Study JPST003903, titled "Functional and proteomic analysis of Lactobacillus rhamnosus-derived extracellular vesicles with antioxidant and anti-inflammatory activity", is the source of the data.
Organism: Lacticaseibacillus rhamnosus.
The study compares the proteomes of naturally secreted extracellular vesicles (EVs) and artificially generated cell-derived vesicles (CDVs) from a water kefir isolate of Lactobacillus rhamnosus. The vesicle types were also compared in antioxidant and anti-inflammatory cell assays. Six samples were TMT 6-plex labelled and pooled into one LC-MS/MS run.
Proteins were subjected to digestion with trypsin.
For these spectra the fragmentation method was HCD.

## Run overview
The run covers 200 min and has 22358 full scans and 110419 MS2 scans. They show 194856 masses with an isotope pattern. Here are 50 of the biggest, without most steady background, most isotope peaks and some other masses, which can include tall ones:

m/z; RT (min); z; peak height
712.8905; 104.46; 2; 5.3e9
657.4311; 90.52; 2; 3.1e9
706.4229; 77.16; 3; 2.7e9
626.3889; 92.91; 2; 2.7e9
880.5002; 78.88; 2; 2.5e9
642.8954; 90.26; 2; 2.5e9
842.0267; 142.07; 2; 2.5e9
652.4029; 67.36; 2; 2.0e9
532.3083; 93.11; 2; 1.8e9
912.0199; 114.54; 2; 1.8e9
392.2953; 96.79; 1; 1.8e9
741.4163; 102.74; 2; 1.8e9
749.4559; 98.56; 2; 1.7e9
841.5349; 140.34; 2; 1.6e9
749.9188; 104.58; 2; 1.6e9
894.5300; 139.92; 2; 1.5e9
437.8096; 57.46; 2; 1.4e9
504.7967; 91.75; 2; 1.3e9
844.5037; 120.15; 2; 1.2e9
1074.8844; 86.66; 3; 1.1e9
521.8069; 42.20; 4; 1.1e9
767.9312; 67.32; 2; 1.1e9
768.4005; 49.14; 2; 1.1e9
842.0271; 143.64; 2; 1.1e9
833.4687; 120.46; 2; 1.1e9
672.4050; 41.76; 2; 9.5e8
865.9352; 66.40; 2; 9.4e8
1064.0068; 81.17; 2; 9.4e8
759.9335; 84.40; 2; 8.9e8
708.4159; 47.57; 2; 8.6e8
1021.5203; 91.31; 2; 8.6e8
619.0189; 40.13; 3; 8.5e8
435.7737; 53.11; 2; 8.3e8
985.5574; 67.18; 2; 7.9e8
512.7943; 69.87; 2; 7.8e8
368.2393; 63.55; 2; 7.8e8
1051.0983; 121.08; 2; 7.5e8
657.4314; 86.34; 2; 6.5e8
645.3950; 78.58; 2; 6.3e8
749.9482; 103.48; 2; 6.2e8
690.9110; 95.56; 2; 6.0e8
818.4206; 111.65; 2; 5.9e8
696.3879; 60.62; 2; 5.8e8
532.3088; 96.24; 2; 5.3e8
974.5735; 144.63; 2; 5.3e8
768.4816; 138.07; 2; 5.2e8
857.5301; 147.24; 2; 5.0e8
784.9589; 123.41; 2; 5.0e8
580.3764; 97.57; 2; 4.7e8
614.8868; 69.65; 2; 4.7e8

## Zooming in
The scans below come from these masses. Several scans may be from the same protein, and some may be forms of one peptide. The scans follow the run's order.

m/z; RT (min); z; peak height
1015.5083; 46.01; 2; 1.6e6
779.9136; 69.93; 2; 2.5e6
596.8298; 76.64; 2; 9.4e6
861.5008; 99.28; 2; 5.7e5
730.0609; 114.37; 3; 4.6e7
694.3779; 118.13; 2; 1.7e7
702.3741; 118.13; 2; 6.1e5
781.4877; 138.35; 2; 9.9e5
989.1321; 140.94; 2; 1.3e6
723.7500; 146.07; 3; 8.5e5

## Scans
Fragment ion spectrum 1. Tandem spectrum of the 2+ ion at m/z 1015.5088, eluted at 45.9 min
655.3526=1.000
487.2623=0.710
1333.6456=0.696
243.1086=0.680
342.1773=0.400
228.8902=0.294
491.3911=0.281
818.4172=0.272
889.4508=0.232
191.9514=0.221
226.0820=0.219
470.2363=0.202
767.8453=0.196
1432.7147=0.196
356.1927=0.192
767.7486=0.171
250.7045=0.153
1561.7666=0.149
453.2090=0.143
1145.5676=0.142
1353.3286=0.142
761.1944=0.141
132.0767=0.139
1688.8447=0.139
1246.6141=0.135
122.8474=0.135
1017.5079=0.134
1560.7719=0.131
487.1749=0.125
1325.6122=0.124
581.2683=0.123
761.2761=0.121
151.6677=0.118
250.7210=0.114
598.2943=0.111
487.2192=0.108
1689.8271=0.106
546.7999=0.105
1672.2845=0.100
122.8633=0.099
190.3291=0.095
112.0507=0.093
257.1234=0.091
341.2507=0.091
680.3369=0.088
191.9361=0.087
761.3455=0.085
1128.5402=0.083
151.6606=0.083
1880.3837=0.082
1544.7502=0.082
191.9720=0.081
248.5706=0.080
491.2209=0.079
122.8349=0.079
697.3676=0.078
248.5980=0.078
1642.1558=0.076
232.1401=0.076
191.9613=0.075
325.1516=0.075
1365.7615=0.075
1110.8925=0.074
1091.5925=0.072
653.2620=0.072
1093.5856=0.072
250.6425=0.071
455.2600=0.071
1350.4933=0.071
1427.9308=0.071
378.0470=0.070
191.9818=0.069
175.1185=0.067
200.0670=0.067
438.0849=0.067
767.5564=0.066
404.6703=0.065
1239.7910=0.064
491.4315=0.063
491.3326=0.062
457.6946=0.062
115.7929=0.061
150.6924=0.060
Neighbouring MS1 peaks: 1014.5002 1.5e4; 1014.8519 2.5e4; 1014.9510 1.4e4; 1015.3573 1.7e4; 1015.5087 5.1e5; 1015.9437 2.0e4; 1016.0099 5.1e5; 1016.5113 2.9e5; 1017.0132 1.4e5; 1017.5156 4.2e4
Best match: NQVQQVSTQQAYPAPGTGR (99%)
From: Carbamoyl phosphate synthase small chain (carA, A0AAC9LVZ2)
Annotation: 175.1185 is y1, 232.1401 is y2, 487.2623 is y5, 655.3526 is y7, 818.4172 is y8, 889.4508 is y9, 1017.5079 is y10, 1145.5676 is y11, 1246.6141 is y12, 1333.6456 is y13, 1432.7147 is y14, 1560.7719 is y15, 1688.8447 is y16, 243.1086 is b2, 342.1773 is b3, 470.2363 is b4, 598.2943 is b5, 697.3676 is b6, 1128.5402 is y11-NH3, 226.0820 is b2-NH3, 325.1516 is b3-NH3, 453.2090 is b4-NH3, 581.2683 is b5-NH3, 680.3369 is b6-NH3, 257.1234 is int QQ, 356.1927 is int QVQ, 455.2600 is int VQQV, 491.2209 is int QQAY, 1561.7666 is y15 isotope

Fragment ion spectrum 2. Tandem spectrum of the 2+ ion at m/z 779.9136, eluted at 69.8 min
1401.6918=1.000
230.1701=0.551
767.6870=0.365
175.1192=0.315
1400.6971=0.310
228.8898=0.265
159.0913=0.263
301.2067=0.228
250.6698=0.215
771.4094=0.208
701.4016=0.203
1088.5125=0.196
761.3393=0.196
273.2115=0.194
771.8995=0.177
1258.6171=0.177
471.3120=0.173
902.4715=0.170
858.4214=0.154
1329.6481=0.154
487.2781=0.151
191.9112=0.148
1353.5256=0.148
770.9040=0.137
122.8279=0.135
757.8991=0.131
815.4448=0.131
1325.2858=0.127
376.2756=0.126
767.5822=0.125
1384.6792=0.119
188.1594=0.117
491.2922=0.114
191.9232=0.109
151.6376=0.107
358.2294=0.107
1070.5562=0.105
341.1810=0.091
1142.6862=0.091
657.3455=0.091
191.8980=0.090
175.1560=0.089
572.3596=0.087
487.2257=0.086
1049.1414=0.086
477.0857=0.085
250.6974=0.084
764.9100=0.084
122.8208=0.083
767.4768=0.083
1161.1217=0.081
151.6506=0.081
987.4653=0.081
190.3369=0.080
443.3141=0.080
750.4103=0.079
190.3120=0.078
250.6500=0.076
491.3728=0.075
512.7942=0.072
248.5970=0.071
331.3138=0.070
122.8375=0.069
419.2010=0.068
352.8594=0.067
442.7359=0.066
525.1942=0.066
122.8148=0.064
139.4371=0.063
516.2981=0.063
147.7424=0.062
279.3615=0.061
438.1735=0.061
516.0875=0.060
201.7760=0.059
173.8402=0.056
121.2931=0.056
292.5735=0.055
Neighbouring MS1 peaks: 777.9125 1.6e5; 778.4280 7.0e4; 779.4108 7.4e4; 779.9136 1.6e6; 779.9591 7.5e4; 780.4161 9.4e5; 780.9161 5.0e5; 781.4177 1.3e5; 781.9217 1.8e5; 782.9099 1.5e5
Best match: [+229.1629]-AGLTENSPAWQR (99%)
From: Nucleoside 2-deoxyribosyltransferase (BWR10_10985, A0AAX0K091)
Annotation: 175.1192 is y1, 657.3455 is y5, 858.4214 is y7, 987.4653 is y8, 1088.5125 is y9, 1258.6171 is y11, 301.2067 is b1, 358.2294 is b2, 471.3120 is b3, 572.3596 is b4, 701.4016 is b5, 815.4448 is b6, 902.4715 is b7, 273.2115 is a1, 443.3141 is a3, 770.9040 is p-H2O²⁺, 159.0913 is Imm-W, 230.1701 is intact tag, 771.4094 is p-H2O²⁺ isotope

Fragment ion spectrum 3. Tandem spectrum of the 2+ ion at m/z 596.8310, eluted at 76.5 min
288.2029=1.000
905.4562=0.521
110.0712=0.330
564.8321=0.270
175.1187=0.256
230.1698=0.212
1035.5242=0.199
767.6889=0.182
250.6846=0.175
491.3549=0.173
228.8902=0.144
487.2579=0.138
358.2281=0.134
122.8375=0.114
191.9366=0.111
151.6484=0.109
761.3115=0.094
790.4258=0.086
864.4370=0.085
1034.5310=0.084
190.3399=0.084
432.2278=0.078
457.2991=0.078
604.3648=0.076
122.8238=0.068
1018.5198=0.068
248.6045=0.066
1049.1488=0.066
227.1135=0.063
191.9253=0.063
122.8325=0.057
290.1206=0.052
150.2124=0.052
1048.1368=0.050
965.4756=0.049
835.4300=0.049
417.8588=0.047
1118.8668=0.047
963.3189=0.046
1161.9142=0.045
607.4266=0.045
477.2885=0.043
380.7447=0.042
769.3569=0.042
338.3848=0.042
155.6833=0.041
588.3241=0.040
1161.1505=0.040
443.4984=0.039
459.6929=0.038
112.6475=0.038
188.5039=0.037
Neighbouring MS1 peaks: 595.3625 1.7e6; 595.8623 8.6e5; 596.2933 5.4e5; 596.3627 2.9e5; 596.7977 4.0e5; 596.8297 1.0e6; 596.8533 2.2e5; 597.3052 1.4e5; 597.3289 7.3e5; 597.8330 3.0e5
Best match: [+229.1629]-QVFGEDIR (70%)
From: Nucleoside 2-deoxyribosyltransferase (BWR10_10985, A0AAX0K091), if the peptide is right
Annotation: 175.1187 is y1, 288.2029 is y2, 835.4300 is y7, 358.2281 is b1, 457.2991 is b2, 604.3648 is b3, 790.4258 is b5, 905.4562 is b6, 230.1698 is intact tag

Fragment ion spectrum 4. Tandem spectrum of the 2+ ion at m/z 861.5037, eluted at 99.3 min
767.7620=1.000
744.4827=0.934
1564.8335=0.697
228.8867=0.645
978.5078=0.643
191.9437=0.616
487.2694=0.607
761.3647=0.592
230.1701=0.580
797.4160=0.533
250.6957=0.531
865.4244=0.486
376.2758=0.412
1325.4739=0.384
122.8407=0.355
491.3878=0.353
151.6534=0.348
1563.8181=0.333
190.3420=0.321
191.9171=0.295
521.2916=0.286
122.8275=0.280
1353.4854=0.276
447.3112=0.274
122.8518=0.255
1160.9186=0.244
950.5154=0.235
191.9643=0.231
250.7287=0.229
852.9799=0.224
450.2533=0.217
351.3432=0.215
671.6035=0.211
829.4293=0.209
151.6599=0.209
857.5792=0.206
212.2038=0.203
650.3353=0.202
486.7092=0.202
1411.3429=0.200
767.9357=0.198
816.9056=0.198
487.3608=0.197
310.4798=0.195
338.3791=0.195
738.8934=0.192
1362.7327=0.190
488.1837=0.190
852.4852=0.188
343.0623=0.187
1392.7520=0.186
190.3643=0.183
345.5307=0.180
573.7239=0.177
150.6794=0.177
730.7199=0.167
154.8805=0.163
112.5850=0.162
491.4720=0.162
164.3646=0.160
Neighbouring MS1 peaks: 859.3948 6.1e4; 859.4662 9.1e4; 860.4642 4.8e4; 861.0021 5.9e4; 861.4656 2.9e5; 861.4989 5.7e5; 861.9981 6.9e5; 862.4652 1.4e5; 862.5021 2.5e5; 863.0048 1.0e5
Best match: [+229.1629]-GYAETNLPSIAK[+229.1629] (90%)
From: TetR family transcriptional regulator (CYJ91_06090, A0AAP8LW63)
Annotation: 376.2758 is y1, 447.3112 is y2, 744.4827 is y5, 450.2533 is b2, 521.2916 is b3, 650.3353 is b4, 865.4244 is b6, 978.5078 is b7, 950.5154 is a7, 852.4852 is p-H2O²⁺, 852.9799 is p-NH3²⁺, 230.1701 is intact tag

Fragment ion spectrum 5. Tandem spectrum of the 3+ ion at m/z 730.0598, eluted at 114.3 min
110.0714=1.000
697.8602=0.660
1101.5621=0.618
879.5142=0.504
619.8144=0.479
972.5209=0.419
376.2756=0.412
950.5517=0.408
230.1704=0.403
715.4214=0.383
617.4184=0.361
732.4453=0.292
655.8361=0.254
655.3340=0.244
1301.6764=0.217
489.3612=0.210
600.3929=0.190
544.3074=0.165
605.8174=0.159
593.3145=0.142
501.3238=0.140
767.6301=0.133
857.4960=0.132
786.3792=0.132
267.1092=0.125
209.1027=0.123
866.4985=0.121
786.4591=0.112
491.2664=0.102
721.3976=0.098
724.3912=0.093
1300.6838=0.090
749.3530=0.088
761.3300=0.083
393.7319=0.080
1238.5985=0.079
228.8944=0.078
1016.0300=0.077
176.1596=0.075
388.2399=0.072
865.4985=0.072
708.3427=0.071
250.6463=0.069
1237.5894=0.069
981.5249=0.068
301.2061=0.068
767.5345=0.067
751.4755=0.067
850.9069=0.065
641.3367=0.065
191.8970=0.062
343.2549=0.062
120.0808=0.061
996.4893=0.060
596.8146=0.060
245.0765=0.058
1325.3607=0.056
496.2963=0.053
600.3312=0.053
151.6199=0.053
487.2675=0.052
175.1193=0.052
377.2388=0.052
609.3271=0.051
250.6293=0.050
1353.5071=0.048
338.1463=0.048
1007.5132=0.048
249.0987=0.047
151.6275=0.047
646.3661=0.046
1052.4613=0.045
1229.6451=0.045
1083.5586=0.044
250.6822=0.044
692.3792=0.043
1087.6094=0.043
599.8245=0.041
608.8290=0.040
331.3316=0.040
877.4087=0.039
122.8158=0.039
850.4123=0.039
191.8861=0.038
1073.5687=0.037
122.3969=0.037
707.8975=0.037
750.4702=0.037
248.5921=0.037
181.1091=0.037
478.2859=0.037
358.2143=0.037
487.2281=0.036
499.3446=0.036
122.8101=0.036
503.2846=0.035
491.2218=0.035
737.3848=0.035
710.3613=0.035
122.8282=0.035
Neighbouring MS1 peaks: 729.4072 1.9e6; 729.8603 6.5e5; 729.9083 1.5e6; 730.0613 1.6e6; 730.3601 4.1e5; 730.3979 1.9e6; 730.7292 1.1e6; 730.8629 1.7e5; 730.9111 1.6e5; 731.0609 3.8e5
Best match: [+229.1629]-ASIVDAADEHAFDQLK[+229.1629] (99%)
From: Carbamoyl phosphate synthase small chain (carA, A0AAC9LVZ2)
Annotation: 376.2756 is y1, 489.3612 is y2, 617.4184 is y3, 732.4453 is y4, 879.5142 is y5, 950.5517 is y6, 1087.6094 is y7, 544.3074 is y7²⁺, 608.8290 is y8²⁺, 737.3848 is y11²⁺, 301.2061 is b1, 388.2399 is b2, 501.3238 is b3, 600.3929 is b4, 715.4214 is b5, 786.4591 is b6, 857.4960 is b7, 972.5209 is b8, 1101.5621 is b9, 619.8144 is b10²⁺, 655.3340 is b11²⁺, 786.3792 is b13²⁺, 850.4123 is b14²⁺, 358.2143 is y4-NH3²⁺, 599.8245 is y8-H2O²⁺, 1083.5586 is b9-H2O, 1073.5687 is a9, 724.3912 is p-NH3³⁺, 181.1091 is int HA-CO, 209.1027 is int HA, 245.0765 is int DE, 249.0987 is int EH-H2O, 267.1092 is int EH, 338.1463 is int EHA, 110.0714 is Imm-H, 120.0808 is Imm-F, 230.1704 is intact tag, 600.3312 is y8-H2O²⁺ isotope, 609.3271 is y8²⁺ isotope, 655.8361 is b11²⁺ isotope, 850.9069 is b14²⁺ isotope

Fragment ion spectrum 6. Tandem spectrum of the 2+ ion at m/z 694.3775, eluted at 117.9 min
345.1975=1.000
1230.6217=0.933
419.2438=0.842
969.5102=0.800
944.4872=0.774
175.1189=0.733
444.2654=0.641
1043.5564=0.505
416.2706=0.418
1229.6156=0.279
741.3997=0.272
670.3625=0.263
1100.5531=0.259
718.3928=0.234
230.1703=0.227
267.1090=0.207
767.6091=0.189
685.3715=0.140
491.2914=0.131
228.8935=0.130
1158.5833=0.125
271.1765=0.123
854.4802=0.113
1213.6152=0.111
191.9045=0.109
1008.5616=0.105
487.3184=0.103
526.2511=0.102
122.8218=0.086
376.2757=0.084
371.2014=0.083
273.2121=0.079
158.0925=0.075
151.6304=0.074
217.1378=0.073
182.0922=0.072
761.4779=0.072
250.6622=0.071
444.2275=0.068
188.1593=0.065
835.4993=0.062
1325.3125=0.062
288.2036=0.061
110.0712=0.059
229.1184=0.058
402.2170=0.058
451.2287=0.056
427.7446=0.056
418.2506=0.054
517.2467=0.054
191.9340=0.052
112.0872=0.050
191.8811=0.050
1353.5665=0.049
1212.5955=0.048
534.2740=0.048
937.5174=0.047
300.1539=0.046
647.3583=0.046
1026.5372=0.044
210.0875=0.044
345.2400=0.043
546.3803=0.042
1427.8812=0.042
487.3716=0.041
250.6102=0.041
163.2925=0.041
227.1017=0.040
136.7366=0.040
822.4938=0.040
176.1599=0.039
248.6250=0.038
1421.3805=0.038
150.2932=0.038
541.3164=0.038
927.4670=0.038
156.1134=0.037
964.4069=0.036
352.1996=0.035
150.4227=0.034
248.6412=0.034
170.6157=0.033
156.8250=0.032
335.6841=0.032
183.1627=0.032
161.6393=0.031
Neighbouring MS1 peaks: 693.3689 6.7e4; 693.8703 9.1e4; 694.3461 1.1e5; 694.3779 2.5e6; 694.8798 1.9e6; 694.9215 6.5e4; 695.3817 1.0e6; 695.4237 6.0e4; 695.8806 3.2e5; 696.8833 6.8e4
Best match: [+229.1629]-DVPEALDMIR (99%)
From: Carbamoyl phosphate synthase small chain (carA, A0AAC9LVZ2)
Annotation: 175.1189 is y1, 288.2036 is y2, 419.2438 is y3, 534.2740 is y4, 647.3583 is y5, 718.3928 is y6, 944.4872 is y8, 1043.5564 is y9, 345.1975 is b1, 444.2654 is b2, 541.3164 is b3, 670.3625 is b4, 741.3997 is b5, 854.4802 is b6, 969.5102 is b7, 1100.5531 is b8, 158.0925 is y1-NH3, 271.1765 is y2-NH3, 402.2170 is y3-NH3, 517.2467 is y4-NH3, 927.4670 is y8-NH3, 1026.5372 is y9-NH3, 416.2706 is a2, 685.3715 is p-H2O²⁺, 227.1017 is int PE, 229.1184 is int LD, 300.1539 is int ALD, 526.2511 is int PEALD, 112.0872 is Imm-R-NH3, 230.1703 is intact tag

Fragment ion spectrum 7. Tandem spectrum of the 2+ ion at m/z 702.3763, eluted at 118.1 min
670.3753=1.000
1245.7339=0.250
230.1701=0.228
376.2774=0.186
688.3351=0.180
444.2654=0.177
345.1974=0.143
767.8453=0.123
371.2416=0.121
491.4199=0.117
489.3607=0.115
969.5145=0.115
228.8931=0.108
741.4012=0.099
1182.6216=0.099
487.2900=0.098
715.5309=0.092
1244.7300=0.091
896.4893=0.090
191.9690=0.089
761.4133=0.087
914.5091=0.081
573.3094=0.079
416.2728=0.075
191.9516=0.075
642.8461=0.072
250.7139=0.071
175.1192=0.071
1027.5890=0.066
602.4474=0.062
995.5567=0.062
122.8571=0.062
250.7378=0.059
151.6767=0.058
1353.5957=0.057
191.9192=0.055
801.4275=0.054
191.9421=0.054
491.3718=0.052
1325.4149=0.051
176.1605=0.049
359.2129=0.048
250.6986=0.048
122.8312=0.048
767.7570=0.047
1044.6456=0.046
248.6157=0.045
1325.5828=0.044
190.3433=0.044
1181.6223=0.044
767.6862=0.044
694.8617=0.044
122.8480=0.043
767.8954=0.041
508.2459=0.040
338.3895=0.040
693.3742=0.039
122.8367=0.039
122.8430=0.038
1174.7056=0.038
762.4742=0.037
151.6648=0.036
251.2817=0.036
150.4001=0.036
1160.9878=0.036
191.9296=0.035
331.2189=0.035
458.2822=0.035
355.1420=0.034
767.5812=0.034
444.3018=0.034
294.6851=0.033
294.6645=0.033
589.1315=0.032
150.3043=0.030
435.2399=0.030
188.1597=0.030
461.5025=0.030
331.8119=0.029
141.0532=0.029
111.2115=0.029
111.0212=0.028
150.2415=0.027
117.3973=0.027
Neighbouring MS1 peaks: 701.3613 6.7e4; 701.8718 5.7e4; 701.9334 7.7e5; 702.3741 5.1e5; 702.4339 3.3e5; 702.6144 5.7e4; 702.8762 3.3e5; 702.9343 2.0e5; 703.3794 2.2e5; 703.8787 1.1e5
Against scan 6, the neutral mass is about 16.00 Da heavier. Recurring here: that scan's b1, b2, b5, b7 and y1. Moved by the same mass: that scan's y3 to 435.2399.
Best match: [+229.1629]-DVPEALDM[+15.9949]IR (90%)
From: Carbamoyl phosphate synthase small chain (carA, A0AAC9LVZ2)
Annotation: 175.1192 is y1, 435.2399 is y3, 345.1974 is b1, 444.2654 is b2, 741.4012 is b5, 969.5145 is b7, 371.2416 is y3-CH4SO, 896.4893 is y8-CH4SO, 995.5567 is y9-CH4SO, 416.2728 is a2, 670.3753 is p-CH4SO²⁺, 693.3742 is p-H2O²⁺, 230.1701 is intact tag
Another precursor seems to contribute: [+229.1629]-EVDDILLK[+229.1629] (2+, m/z 701.93): 376.2774 is y1, 458.2822 is b2, 489.3607 is y2, 573.3094 is b3, 602.4474 is y3, 688.3351 is b4, 715.5309 is y4, 914.5091 is b6, 1027.5890 is b7, 1044.6456 is y7

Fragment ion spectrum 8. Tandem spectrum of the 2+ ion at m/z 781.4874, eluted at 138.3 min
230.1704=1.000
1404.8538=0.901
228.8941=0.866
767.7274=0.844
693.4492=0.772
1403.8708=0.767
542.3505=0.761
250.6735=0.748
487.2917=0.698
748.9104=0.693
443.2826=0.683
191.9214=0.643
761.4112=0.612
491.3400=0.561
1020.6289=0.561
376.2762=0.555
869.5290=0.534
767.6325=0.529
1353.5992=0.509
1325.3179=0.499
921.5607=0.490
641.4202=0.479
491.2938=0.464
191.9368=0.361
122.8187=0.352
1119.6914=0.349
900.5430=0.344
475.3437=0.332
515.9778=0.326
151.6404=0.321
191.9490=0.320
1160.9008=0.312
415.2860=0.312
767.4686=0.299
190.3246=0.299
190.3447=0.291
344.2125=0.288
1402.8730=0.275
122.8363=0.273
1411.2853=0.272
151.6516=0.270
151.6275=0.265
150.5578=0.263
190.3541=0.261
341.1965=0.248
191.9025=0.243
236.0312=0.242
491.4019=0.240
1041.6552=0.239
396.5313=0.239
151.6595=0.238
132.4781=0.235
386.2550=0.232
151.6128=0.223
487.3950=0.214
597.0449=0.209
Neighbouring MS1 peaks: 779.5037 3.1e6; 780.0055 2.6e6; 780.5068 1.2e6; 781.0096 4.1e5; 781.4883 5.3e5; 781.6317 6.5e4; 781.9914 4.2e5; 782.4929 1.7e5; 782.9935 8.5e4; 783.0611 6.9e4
Best match: [+229.1629]-NVVVIDFGLK[+229.1629] (99%)
From: Carbamoyl phosphate synthase small chain (carA, A0AAC9LVZ2)
Annotation: 376.2762 is y1, 693.4492 is y4, 921.5607 is y6, 1020.6289 is y7, 1119.6914 is y8, 344.2125 is b1, 443.2826 is b2, 542.3505 is b3, 641.4202 is b4, 869.5290 is b6, 415.2860 is a2, 230.1704 is intact tag

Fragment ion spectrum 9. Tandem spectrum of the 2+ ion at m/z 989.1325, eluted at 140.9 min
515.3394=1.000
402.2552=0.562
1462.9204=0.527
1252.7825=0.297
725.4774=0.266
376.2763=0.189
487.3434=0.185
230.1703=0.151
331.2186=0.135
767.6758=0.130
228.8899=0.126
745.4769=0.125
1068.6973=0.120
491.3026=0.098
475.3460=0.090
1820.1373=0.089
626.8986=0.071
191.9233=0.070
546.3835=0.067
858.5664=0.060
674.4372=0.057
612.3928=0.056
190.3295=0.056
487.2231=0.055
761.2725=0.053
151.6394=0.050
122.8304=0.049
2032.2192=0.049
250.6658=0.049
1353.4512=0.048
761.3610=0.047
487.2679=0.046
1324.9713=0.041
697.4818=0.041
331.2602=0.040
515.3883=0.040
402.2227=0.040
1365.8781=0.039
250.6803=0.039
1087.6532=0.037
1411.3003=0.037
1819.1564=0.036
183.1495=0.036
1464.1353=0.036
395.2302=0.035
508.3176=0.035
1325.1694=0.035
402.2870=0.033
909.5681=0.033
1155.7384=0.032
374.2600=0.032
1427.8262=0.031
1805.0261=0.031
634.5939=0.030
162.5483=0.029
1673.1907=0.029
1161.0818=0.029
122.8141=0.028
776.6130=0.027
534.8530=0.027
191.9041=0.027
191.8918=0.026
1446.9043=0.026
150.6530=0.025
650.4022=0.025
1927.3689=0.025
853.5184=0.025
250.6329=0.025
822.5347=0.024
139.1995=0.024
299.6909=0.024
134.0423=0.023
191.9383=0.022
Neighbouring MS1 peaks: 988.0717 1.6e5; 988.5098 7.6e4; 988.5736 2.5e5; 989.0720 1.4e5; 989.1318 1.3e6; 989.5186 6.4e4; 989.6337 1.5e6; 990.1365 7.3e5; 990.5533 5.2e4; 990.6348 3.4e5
Best match: [+229.1629]-TAIPLPSPIIAQAVK[+229.1629] (99%)
From: TetR family transcriptional regulator (CYJ91_06090, A0AAP8LW63)
Annotation: 376.2763 is y1, 475.3460 is y2, 546.3835 is y3, 674.4372 is y4, 745.4769 is y5, 858.5664 is y6, 1068.6973 is y8, 534.8530 is y8²⁺, 1155.7384 is y9, 1252.7825 is y10, 626.8986 is y10²⁺, 1365.8781 is y11, 1462.9204 is y12, 331.2186 is b1, 402.2552 is b2, 515.3394 is b3, 612.3928 is b4, 725.4774 is b5, 822.5347 is b6, 909.5681 is b7, 374.2600 is a2, 487.3434 is a3, 697.4818 is a5, 395.2302 is int PLPS, 508.3176 is int PSPII, 230.1703 is intact tag

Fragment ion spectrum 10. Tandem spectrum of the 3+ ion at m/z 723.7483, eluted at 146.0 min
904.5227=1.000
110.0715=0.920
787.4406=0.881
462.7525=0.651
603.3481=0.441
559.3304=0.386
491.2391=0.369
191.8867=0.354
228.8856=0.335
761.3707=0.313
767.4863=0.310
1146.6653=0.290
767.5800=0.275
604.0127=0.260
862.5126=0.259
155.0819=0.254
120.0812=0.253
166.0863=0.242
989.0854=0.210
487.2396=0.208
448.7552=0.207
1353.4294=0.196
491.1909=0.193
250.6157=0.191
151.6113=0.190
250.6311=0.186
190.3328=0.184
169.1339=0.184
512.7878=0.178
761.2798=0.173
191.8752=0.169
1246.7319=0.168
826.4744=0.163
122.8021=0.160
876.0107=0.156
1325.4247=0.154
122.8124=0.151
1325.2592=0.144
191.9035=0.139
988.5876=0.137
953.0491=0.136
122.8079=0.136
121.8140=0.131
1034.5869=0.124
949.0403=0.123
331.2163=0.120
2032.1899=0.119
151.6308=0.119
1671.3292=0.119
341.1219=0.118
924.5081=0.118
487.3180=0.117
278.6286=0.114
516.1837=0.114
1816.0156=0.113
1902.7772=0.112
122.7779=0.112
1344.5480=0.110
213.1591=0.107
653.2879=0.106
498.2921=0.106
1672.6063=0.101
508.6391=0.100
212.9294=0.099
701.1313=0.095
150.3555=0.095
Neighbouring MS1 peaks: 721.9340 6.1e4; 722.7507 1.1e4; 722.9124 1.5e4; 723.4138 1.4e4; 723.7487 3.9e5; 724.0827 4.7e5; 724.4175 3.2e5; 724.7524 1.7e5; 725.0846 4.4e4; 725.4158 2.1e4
Best match: [+229.1629]-TLDLDHVLVRPYVGPVF (99%)
From: Nucleoside 2-deoxyribosyltransferase (BWR10_10985, A0AAX0K091)
Annotation: 166.0863 is y1, 1146.6653 is y10, 331.2163 is b1, 559.3304 is b3, 787.4406 is b5, 924.5081 is b6, 462.7525 is b6²⁺, 826.4744 is b12²⁺, 876.0107 is b13²⁺, 904.5227 is b14²⁺, 953.0491 is b15²⁺, 110.0715 is Imm-H, 120.0812 is Imm-F

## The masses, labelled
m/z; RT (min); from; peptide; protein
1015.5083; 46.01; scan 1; NQVQQVSTQQAYPAPGTGR; carA
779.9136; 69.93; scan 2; [+229.1629]-AGLTENSPAWQR; Nucleoside 2-deoxyribosyltransferase (A0AAX0K091)
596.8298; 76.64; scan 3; [+229.1629]-QVFGEDIR (uncertain); Nucleoside 2-deoxyribosyltransferase (A0AAX0K091), if the peptide is right
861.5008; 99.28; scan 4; [+229.1629]-GYAETNLPSIAK[+229.1629]; TetR family transcriptional regulator (A0AAP8LW63)
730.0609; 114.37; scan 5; [+229.1629]-ASIVDAADEHAFDQLK[+229.1629]; carA
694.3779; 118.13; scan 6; [+229.1629]-DVPEALDMIR; carA
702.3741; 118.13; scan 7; [+229.1629]-DVPEALDM[+15.9949]IR; carA
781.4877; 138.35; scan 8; [+229.1629]-NVVVIDFGLK[+229.1629]; carA
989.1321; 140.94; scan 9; [+229.1629]-TAIPLPSPIIAQAVK[+229.1629]; TetR family transcriptional regulator (A0AAP8LW63)
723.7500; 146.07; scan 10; [+229.1629]-TLDLDHVLVRPYVGPVF; Nucleoside 2-deoxyribosyltransferase (A0AAX0K091)

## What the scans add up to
- Scans 1, 5, 6, 7 and 8: 4 peptides of Carbamoyl phosphate synthase small chain (carA, A0AAC9LVZ2). These scans cover residues 128-143, 150-178 and 223-232 of its 360 residues.
- Scans 2 and 10: 2 peptides of Nucleoside 2-deoxyribosyltransferase (BWR10_10985, A0AAX0K091). These scans cover residues 45-56 and 131-147 of its 147 residues. Scan 3 may belong here too.
- Scans 4 and 9: 2 peptides of TetR family transcriptional regulator (CYJ91_06090, A0AAP8LW63). These scans cover residues 2-16 and 22-33 of its 200 residues.